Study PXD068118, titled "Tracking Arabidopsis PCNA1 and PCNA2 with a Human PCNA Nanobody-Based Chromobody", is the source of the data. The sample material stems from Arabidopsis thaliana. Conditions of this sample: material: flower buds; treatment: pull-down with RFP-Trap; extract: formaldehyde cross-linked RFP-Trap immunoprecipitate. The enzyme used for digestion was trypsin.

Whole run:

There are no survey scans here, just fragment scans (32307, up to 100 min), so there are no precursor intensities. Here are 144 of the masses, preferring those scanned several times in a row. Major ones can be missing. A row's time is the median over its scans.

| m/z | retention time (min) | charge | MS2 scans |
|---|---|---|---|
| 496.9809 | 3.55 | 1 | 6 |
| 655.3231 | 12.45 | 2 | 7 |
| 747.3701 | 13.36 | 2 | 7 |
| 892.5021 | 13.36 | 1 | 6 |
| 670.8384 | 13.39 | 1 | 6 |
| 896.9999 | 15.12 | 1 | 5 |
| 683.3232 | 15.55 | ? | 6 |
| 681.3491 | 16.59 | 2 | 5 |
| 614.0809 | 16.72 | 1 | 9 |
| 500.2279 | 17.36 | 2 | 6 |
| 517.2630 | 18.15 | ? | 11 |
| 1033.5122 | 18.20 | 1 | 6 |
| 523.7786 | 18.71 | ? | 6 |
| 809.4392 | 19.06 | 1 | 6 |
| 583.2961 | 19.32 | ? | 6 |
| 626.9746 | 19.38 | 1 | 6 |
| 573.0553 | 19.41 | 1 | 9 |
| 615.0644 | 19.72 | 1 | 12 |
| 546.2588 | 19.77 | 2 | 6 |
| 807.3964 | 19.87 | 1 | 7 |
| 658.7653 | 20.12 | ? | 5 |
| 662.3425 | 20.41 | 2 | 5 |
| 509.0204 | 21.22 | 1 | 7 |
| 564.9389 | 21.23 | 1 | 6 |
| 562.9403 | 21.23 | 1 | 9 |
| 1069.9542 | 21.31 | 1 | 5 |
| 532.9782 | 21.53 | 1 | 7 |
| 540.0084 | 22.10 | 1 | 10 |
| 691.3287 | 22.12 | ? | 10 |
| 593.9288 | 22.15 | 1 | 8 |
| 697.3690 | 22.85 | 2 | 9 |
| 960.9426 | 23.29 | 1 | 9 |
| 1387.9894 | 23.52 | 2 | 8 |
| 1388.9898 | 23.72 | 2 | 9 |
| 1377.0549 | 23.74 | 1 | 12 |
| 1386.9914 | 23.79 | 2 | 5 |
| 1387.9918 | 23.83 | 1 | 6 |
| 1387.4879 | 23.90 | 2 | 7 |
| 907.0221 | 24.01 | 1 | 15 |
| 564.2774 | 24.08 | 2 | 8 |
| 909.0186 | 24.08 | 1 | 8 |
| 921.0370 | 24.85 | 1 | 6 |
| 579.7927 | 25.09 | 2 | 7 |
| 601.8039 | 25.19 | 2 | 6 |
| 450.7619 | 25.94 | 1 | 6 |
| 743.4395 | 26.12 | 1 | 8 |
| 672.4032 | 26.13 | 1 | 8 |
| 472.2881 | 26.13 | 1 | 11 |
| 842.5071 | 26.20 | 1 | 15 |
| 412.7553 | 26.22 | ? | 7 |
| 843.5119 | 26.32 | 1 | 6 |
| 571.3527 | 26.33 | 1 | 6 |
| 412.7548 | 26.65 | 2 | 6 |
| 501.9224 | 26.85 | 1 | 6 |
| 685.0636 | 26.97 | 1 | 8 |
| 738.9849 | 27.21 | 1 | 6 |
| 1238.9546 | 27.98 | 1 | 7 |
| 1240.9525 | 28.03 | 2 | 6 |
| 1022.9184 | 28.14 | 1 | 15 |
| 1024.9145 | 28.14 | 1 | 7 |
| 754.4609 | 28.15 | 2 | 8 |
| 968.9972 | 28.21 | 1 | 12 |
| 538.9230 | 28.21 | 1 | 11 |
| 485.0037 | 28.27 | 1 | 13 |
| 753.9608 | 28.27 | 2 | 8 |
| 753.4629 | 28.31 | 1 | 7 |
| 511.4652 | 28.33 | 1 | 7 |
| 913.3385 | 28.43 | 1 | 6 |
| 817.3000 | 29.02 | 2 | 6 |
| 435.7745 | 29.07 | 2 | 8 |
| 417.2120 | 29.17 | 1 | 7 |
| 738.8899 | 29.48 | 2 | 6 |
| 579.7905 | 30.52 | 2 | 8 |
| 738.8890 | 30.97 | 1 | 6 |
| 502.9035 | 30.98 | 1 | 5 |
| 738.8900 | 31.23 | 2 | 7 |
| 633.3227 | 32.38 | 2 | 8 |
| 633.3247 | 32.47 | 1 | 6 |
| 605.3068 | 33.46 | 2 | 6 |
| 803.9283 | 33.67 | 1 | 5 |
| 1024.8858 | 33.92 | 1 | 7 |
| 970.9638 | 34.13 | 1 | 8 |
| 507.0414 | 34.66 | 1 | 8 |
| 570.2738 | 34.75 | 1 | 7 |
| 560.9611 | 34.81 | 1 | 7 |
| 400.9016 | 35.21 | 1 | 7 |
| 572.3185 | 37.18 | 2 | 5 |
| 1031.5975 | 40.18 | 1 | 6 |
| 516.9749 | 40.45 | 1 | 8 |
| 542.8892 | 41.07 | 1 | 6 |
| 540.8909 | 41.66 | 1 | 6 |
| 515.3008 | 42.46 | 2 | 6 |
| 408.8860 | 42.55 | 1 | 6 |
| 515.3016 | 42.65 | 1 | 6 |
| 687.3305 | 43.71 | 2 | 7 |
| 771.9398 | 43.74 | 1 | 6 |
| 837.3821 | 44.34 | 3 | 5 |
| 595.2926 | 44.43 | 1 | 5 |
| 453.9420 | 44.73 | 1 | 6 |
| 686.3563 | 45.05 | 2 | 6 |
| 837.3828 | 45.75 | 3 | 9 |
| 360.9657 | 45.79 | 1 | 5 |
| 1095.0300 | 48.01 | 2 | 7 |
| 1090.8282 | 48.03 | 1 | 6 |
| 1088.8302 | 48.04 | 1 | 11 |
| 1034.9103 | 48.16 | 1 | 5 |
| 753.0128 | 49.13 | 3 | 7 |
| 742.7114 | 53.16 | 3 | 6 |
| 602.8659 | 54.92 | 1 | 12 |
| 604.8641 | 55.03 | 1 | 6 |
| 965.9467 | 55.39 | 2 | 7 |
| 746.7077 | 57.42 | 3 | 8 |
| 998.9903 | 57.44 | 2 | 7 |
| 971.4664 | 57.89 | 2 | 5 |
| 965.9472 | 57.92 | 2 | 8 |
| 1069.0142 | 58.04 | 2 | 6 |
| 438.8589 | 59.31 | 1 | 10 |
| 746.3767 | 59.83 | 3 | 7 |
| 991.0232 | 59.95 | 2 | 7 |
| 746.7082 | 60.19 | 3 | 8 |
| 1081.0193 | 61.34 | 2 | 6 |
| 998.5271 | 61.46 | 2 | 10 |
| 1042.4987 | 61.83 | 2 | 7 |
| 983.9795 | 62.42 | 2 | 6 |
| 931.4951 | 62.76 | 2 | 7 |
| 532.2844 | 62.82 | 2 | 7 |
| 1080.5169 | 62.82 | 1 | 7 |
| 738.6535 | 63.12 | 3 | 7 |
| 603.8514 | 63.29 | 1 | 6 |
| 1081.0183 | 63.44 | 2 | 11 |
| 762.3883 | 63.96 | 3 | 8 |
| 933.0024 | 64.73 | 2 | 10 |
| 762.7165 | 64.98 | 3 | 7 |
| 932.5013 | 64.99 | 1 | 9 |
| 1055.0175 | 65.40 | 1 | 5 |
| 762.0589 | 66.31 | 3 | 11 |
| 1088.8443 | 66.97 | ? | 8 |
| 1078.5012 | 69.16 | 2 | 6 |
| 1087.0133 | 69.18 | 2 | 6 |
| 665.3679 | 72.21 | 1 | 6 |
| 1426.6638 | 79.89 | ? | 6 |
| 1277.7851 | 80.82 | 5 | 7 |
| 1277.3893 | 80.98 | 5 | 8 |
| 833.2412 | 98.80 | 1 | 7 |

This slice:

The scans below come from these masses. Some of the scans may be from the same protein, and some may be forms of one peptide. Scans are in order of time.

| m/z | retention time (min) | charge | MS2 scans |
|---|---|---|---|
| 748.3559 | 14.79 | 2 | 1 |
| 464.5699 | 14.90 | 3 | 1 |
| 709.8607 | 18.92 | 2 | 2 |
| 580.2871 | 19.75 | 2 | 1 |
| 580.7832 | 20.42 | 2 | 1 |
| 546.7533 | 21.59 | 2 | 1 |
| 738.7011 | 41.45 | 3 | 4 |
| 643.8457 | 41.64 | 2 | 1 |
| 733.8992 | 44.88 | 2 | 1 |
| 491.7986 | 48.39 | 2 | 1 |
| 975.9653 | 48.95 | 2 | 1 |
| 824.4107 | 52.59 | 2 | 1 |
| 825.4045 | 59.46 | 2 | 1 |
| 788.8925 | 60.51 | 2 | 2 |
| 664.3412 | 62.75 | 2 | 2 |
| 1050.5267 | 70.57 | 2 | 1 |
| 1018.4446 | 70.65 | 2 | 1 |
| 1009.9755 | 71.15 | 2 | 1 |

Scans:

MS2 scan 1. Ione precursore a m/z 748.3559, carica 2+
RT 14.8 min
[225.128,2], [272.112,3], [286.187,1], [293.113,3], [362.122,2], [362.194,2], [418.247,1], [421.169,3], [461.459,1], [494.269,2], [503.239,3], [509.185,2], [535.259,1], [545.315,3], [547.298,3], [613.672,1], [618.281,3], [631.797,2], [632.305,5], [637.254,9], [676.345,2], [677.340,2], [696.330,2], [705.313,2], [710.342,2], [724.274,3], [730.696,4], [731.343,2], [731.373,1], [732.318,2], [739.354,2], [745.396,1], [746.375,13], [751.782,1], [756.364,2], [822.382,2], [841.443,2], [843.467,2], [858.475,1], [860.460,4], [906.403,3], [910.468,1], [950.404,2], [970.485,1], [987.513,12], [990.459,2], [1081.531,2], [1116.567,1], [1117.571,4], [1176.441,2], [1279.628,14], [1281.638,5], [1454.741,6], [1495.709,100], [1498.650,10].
Best candidate: SQ(deam)YEQLAEQN(deam)RK 0.80; or SQ(deam)YEQLAEQ(deam)NRK 0.10
Explained peaks (first sequence):
y2-17	286.19
y3	418.25
internal-YEQ	421.17
y8^2	494.27
b4	509.19
y10-17^2	631.80
b5	637.25
y11-17^2	696.33
b6-18	732.32
p-18^2	739.35
y6	746.38
y7-18	841.44
b8	950.40
y8-17	970.49
y8	987.51
y9	1116.57
y10	1279.63
p	1495.71

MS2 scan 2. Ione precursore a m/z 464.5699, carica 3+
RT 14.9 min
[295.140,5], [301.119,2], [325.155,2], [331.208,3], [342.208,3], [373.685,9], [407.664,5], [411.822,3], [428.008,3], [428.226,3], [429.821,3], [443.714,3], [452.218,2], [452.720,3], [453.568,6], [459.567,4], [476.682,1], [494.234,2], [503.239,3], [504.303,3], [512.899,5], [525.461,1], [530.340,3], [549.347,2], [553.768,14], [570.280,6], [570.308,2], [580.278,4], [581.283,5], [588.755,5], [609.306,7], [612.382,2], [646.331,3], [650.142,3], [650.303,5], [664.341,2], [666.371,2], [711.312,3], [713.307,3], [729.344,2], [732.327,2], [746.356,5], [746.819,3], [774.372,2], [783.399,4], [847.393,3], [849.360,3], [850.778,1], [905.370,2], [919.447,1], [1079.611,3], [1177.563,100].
Best candidate: TIATSATHYN(deam)GVR 0.95
Explained peaks:
y3	331.21
y6^2	373.69
y4-18	428.23
y9-18^2	494.23
y9^2	503.24
y10^2	553.77
y11-18^2	580.28
y5	609.31
b7	646.33
y6-17	729.34
y6	746.36
b8	783.40
y7	847.39
y11	1177.56

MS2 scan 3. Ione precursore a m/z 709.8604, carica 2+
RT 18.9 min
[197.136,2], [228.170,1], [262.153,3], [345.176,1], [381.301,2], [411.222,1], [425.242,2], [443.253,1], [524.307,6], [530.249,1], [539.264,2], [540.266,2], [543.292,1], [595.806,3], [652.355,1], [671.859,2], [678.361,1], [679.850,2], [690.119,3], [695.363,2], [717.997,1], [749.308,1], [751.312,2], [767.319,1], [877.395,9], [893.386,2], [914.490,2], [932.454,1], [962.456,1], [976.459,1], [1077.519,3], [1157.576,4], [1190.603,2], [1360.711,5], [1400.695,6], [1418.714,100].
Best candidate: DIITVKDEQN(deam)SR 0.75; or DIITVKDEQ(deam)NSR 0.20
Explained peaks (first sequence):
y2	262.15
b4-18	425.24
b4	443.25
b5-18	524.31
y9-18^2	530.25
y9^2	539.26
y10^2	595.81
y11^2	652.36
y6	749.31
y7	877.40
b8	914.49
y8	976.46
y9	1077.52
b10	1157.58
y10	1190.60
p	1418.71

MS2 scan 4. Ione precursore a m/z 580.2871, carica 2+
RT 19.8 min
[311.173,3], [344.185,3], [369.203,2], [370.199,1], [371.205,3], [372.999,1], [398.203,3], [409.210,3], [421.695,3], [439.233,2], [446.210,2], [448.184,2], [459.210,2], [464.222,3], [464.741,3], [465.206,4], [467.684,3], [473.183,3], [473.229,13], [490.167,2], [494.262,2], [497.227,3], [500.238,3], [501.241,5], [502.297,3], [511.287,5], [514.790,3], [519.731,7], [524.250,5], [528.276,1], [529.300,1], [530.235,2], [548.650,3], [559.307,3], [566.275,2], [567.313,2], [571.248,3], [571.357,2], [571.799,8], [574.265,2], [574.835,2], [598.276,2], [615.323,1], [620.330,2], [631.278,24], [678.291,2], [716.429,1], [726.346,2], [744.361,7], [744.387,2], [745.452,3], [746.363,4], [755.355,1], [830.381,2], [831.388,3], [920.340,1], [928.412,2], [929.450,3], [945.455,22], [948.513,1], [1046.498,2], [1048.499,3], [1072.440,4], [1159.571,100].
Best candidate: LTNSLMMHGR 0.99
Explained peaks:
b3-18	311.17
y3	369.20
b4-18	398.20
internal-NSLM	446.21
y8-18^2	464.22
y8^2	473.23
y4	500.24
b5-18	511.29
b5	529.30
y5	631.28
y6	744.36
y7	831.39
y8-17	928.41
y8	945.46
y9	1046.50
p	1159.57

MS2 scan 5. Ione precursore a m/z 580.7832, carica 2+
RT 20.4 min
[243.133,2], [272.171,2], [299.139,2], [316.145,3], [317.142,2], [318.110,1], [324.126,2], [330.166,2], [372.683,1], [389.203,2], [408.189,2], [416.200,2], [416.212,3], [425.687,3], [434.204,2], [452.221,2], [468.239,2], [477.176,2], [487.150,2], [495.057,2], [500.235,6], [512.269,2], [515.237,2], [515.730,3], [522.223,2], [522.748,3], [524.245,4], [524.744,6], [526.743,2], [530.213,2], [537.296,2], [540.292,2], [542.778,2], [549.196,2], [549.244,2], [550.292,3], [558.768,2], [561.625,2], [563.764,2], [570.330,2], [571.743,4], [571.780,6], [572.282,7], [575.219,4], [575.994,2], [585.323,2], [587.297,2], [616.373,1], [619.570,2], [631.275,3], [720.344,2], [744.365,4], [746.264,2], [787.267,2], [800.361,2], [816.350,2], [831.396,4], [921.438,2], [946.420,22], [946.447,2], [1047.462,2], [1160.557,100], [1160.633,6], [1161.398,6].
Compared with scan 4, this peptide measures about 0.99 Da heavier. Recurring here: scan 4's y4, y5, y6 and y7.
Best candidate: LTN(deam)SLMMHGR 0.99
Explained peaks:
y5^2	316.15
b3	330.17
y6^2	372.68
y7^2	416.20
y4	500.24
b5-18	512.27
y9-18^2	515.24
y9-17^2	515.73
y9^2	524.25
y9^2 13C	524.74
p-18^2	571.78
p-18^2 13C	572.28
y5	631.28
y6	744.37
y7	831.40
y8	946.42
y9	1047.46
p	1160.56

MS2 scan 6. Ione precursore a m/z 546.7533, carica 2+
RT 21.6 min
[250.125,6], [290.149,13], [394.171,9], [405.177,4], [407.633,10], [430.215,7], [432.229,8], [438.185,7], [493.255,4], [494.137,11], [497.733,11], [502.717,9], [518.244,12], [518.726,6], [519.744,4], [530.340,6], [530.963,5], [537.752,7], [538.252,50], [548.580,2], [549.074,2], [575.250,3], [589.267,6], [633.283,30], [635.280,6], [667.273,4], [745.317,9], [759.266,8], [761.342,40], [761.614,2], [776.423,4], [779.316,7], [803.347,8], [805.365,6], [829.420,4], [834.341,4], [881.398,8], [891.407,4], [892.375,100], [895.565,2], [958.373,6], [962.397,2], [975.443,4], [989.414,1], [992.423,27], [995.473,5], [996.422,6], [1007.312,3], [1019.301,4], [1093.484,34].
Best candidate: VTMQN(deam)LN(deam)DR 0.98
Explained peaks:
y2	290.15
y3	405.18
y7-17^2	438.19
p-18^2	537.75
b5	575.25
y5	633.28
y6	761.34
b7	803.35
y7	892.38

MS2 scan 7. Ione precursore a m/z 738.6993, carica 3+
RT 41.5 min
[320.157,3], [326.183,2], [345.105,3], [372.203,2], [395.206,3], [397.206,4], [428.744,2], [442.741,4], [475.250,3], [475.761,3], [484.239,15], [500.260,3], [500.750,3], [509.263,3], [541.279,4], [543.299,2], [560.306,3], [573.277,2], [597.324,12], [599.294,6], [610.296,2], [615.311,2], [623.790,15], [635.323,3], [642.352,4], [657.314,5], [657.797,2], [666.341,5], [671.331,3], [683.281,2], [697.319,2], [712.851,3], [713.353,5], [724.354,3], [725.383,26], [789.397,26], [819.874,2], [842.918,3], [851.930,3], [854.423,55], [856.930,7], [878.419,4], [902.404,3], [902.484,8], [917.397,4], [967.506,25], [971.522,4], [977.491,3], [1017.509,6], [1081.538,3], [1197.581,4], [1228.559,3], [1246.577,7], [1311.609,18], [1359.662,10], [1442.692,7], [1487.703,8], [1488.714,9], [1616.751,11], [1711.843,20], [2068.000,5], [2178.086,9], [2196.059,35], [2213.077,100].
Best candidate: SKELTTEIDNN(deam)IEQISSYK via the M+1 peak 0.90
Explained peaks:
internal-DNN(deam)	345.11
b7^2	395.21
y3	397.21
b8-18^2	442.74
y8-18^2	475.25
y4	484.24
b9-18^2	500.26
b9-17^2	500.75
b9^2	509.26
y5	597.32
b11^2	623.79
b6-18	642.35
b12-18^2	671.33
y12^2	712.85
y12^2 13C	713.35
y6	725.38
b7	789.40
y7	854.42
y15^2	878.42
b8	902.48
y8	967.51
b9	1017.51
b11-18	1228.56
b11	1246.58
y11	1311.61
b12	1359.66
b13	1488.71
b14	1616.75
b15-18	1711.84
p	2213.08

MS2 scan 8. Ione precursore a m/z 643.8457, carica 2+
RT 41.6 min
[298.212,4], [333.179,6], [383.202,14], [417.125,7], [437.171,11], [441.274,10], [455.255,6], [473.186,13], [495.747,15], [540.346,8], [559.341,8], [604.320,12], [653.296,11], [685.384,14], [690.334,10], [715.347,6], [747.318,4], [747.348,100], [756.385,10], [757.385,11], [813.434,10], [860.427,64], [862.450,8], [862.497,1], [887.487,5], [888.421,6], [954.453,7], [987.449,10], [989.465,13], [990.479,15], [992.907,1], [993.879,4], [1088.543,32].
Best candidate: VVVELGDEIDAK 0.99
Explained peaks:
b3	298.21
y3	333.18
internal-DEID	473.19
b5	540.35
y6	690.33
y7	747.35
y8	860.43
y9	989.47
y10	1088.54

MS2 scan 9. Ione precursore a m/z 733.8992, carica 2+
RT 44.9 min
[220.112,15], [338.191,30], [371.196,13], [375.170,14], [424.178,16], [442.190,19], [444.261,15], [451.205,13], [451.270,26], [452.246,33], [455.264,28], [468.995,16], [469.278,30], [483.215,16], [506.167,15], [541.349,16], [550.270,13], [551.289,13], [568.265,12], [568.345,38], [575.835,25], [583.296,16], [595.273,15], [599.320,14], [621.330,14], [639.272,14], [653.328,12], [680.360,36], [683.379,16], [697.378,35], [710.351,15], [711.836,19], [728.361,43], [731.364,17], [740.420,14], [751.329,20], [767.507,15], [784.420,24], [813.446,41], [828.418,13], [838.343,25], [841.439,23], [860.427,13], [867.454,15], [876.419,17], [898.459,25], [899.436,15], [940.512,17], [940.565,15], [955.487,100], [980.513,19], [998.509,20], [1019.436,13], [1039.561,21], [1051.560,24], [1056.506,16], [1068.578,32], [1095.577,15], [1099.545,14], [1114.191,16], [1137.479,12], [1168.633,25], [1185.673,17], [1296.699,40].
Best candidate: no reliable match

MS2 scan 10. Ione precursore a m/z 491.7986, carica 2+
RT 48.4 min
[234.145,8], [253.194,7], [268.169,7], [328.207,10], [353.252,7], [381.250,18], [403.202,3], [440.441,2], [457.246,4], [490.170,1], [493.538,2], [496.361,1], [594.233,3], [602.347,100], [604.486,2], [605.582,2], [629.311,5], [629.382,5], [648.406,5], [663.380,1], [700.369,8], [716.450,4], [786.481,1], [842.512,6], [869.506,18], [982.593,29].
Best candidate: (+26)-LGALPGLTSK 0.45; or anything else 0.55
Explained peaks:
y2	234.15
b3	268.17
a4	353.25
b4	381.25
y6	602.35
b7	648.41
y8	786.48
p	982.59

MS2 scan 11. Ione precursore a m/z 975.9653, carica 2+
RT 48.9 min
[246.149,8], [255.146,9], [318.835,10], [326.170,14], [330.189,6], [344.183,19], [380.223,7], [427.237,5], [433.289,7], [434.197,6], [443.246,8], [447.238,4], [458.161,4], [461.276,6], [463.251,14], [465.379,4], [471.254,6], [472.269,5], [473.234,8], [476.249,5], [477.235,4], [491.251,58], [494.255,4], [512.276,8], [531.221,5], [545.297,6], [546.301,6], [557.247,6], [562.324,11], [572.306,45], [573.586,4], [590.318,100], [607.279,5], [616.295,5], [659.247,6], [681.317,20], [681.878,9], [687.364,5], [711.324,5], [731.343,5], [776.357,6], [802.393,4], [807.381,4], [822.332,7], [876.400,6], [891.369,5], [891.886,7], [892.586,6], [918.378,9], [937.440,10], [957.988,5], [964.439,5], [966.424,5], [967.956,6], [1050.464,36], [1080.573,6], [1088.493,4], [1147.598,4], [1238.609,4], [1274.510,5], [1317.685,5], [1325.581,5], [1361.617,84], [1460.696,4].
Best candidate: ETLFVPDVSSAGDEATNAK 0.90
Explained peaks:
b3-18	326.17
b3	344.18
internal-TLFV	461.28
a4	463.25
b4-18	473.23
b4	491.25
a5	562.32
b5-18	572.31
b5	590.32
y6-17	616.30
y14^2	681.32
b6	687.36
b7	802.39
y9	876.40
y11	1050.46
y14	1361.62
y15	1460.70

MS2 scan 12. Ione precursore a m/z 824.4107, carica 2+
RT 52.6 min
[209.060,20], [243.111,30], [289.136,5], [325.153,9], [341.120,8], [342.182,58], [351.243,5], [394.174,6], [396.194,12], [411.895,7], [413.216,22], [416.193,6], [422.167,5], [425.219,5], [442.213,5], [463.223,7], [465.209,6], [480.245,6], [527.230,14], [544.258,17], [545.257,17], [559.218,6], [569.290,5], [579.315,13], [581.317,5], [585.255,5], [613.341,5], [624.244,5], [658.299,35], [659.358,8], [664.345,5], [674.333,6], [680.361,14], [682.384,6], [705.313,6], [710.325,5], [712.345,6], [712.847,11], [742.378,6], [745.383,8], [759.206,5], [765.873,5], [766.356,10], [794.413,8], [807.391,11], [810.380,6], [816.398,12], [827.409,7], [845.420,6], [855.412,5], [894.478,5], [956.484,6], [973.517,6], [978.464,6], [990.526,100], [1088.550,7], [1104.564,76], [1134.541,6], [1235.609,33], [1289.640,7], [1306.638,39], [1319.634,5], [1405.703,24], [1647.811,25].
Best candidate: NQVAMNPVNTVFDAK 0.99
Explained peaks:
b2	243.11
b3-17	325.15
b3	342.18
b4-17	396.19
b4	413.22
internal-MNPV	442.21
y4-17	463.22
y4	480.25
b5-17	527.23
b5	544.26
y5	579.32
b6	658.30
y6	680.36
y7	794.41
y9-17	973.52
y9	990.53
y10	1104.56
y11	1235.61
y12-17	1289.64
y12	1306.64
y13	1405.70
p	1647.81

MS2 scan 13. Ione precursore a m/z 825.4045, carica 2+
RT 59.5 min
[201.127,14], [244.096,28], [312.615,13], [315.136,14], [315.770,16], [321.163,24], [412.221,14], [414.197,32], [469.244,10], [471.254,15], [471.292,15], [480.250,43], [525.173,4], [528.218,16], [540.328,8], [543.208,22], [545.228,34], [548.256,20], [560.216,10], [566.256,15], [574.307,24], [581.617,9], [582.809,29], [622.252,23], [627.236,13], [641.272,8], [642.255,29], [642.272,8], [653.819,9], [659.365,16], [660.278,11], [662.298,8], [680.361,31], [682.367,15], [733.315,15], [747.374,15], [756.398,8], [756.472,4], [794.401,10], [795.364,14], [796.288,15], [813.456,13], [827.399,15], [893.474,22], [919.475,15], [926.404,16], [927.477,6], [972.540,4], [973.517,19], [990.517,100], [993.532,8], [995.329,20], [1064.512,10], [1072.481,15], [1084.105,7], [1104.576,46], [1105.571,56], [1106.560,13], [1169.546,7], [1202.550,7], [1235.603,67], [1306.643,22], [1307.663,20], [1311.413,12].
Best candidate: N(deam)QVAMNPVNTVFDAK via the M+1 peak 0.90
Explained peaks:
y2-17	201.13
b2	244.10
internal-PVNT	412.22
b4	414.20
y4	480.25
b5-17	528.22
b5	545.23
b6-18	641.27
b6-17	642.26
b6-18 13C	642.27
y12^2	653.82
y6	680.36
y7	794.40
y8	893.47
y9-17	973.52
y9	990.52
y10	1104.58
y10 13C	1105.57
b11	1169.55
y11	1235.60
y12	1306.64

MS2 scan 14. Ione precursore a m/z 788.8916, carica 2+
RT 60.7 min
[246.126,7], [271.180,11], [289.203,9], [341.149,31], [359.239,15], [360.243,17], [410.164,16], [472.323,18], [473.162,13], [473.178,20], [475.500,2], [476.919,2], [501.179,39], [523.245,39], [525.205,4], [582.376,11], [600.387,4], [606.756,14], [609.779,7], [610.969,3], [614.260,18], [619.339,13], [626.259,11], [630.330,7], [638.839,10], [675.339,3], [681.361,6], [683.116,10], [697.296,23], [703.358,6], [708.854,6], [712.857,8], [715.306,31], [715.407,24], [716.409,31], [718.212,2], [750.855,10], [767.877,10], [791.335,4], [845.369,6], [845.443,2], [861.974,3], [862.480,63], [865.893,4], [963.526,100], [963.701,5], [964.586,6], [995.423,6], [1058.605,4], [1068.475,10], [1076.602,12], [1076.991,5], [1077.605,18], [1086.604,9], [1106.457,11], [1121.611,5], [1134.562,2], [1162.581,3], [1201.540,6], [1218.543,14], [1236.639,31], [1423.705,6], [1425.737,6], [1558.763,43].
Best candidate: (+26)-AGGEC(cam)LTFDQLALR 0.90
Explained peaks:
y2-17	271.18
b4	341.15
y3	359.24
y4	472.32
a5	473.18
b5	501.18
y5	600.39
b6	614.26
b7-18	697.30
b7	715.31
y6	715.41
y7-17	845.44
y7	862.48
y8	963.53
y9-18	1058.61
y9	1076.60
b11	1218.54
y10	1236.64

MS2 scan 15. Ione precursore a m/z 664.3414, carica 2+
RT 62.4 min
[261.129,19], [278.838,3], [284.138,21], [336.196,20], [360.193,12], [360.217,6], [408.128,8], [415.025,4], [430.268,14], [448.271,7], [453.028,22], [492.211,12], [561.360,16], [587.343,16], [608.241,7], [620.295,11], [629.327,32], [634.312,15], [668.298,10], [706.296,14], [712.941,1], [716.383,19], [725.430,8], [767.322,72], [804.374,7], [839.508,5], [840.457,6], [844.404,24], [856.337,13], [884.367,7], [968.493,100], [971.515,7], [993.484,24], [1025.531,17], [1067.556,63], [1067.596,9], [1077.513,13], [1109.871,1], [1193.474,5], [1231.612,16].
Best candidate: (+26)-AYVEDYLITSK 0.90
Explained peaks:
b3	360.19
y4-18	430.27
y4	448.27
y5	561.36
b6	767.32
y8	968.49
b8	993.48
y9	1067.56

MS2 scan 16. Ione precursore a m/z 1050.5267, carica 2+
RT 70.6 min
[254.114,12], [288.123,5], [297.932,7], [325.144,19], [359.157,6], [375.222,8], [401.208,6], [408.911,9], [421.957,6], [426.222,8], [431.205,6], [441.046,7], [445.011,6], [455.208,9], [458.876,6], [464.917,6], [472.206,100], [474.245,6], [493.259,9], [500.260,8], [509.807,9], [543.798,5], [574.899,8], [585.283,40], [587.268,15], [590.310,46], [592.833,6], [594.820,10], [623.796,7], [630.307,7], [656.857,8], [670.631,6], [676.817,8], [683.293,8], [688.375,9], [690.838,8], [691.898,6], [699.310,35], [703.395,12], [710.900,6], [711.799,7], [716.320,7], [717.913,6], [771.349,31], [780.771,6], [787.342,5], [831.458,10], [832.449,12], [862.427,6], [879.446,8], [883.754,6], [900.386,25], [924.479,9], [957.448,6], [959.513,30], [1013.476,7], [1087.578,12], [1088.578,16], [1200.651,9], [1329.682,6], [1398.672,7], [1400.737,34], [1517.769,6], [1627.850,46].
Best candidate: (ac)-AASAEIDAEIQQQLTNEVK 0.99
Explained peaks:
b3-18	254.11
internal-ASAE	359.16
y3	375.22
b5	472.21
b6	585.28
y5	590.31
y6	703.40
b8	771.35
y7	831.46
y15^2	879.45
b9	900.39
y8	959.51
b10	1013.48
y9	1087.58
y9 13C	1088.58
y10	1200.65
y11	1329.68
y12	1400.74

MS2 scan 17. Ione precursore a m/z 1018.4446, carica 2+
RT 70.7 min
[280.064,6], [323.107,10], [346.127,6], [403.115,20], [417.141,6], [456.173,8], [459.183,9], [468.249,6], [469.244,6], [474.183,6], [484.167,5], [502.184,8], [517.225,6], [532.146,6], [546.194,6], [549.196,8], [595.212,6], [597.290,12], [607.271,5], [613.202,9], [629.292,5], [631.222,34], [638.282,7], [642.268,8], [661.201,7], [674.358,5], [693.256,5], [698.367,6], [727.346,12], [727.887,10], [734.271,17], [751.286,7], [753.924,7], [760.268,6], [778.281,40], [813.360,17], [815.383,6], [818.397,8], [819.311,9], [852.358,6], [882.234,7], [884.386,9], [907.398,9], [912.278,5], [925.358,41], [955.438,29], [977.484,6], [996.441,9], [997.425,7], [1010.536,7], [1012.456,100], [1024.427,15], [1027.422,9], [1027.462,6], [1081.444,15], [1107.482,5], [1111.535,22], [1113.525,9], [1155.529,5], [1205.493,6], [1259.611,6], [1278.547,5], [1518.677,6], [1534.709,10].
Best candidate: DGDDVEFFVGAASEEFSSK 0.99
Explained peaks:
internal-SEE	346.13
b4	403.12
y4	468.25
a5	474.18
b5-18	484.17
b5	502.18
y5	597.29
b6-18	613.20
b6	631.22
b7-18	760.27
b7	778.28
y7	813.36
y8	884.39
b8	925.36
y9	955.44
y10	1012.46
b9	1024.43
b10	1081.44
y11	1111.54
b12-18	1205.49
y14	1534.71

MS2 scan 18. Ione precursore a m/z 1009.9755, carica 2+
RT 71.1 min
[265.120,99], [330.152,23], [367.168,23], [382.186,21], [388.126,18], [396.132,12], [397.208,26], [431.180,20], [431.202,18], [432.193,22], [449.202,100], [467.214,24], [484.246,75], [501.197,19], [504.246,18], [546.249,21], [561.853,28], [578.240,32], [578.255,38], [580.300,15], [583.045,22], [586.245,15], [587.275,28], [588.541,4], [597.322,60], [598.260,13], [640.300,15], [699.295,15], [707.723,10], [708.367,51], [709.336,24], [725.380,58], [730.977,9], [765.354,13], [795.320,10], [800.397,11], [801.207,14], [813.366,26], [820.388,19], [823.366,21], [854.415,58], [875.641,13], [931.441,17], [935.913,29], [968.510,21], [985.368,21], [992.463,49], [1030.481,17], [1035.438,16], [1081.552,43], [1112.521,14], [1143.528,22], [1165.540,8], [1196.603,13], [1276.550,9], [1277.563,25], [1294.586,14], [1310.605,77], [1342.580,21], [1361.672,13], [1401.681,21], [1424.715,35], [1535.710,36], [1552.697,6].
Best candidate: ELTTEIDNNIEQISSYK, carrying a sodium ion in place of a proton (+21.982 Da) at an undetermined site 0.90
Explained peaks:
b2	265.12
y3	397.21
b4-18	449.20
b4	467.21
y4	484.25
b5-18	578.24
y5-17	580.30
y5	597.32
y6-17	708.37
b6	709.34
y6	725.38
y7	854.42
b9-17	1035.44
y9	1081.55
b10	1165.54
b11-18	1276.55
b11-17	1277.56
b11	1294.59
y11	1310.61
b13	1535.71

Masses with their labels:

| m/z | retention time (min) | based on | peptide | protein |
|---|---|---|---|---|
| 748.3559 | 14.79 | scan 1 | SQ(deam)YEQLAEQN(deam)RK (site uncertain) | KRT10 of Homo sapiens (or a close relative), a contaminant |
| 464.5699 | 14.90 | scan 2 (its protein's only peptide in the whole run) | TIATSATHYN(deam)GVR | XYL1 (rests on one peptide) |
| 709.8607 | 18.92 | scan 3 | DIITVKDEQN(deam)SR (site uncertain) | rps4 |
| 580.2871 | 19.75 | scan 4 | LTNSLMMHGR | RPS5A (or a close relative) |
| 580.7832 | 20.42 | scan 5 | LTN(deam)SLMMHGR | RPS5A (or a close relative) |
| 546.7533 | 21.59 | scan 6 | VTMQN(deam)LN(deam)DR | KRT10 of Homo sapiens (or a close relative), a contaminant |
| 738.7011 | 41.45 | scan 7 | SKELTTEIDNN(deam)IEQISSYK via the M+1 peak | KRT10 of Homo sapiens (or a close relative), a contaminant |
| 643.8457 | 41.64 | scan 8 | VVVELGDEIDAK | TIG |
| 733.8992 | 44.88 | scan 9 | unassigned | - |
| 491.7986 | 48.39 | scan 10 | (+26)-LGALPGLTSK (only a guess) | rps4, if the peptide is right |
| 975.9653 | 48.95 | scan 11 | ETLFVPDVSSAGDEATNAK | CRS1 / YhbY (CRM) domain-containing protein (Q9LS51) |
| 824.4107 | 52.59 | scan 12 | NQVAMNPVNTVFDAK | HSP70-1 (or a close relative) |
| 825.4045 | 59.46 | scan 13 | N(deam)QVAMNPVNTVFDAK via the M+1 peak | HSP70-1 (or a close relative) |
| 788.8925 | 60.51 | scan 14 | (+26)-AGGEC(cam)LTFDQLALR | RPL18C (or a close relative) |
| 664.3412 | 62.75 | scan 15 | (+26)-AYVEDYLITSK | VSP1 |
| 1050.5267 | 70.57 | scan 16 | (ac)-AASAEIDAEIQQQLTNEVK | RPS5A |
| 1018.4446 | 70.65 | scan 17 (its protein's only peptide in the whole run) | DGDDVEFFVGAASEEFSSK | Uncharacterized protein (F4HXM8) (rests on one peptide) |
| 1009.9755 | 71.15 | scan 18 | ELTTEIDNNIEQISSYK and a sodium ion in place of a proton (+21.982 Da), position not fixed by the fragments | KRT10 of Homo sapiens (or a close relative), a contaminant |

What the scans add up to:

- Scans 1, 6, 7 and 18: 4 peptides of Keratin, type I cytoskeletal 10 (KRT10, P13645, Homo sapiens), a common contaminant. These scans cover residues 148-156, 323-334 and 344-362 of its 584 residues.
- Scans 4, 5 and 16: 2 peptides of Small ribosomal subunit protein uS7z (RPS5A, Q9ZUT9). These scans cover residues 2-20 and 75-84 of its 207 residues. 1 of the peptides could also come from a close relative.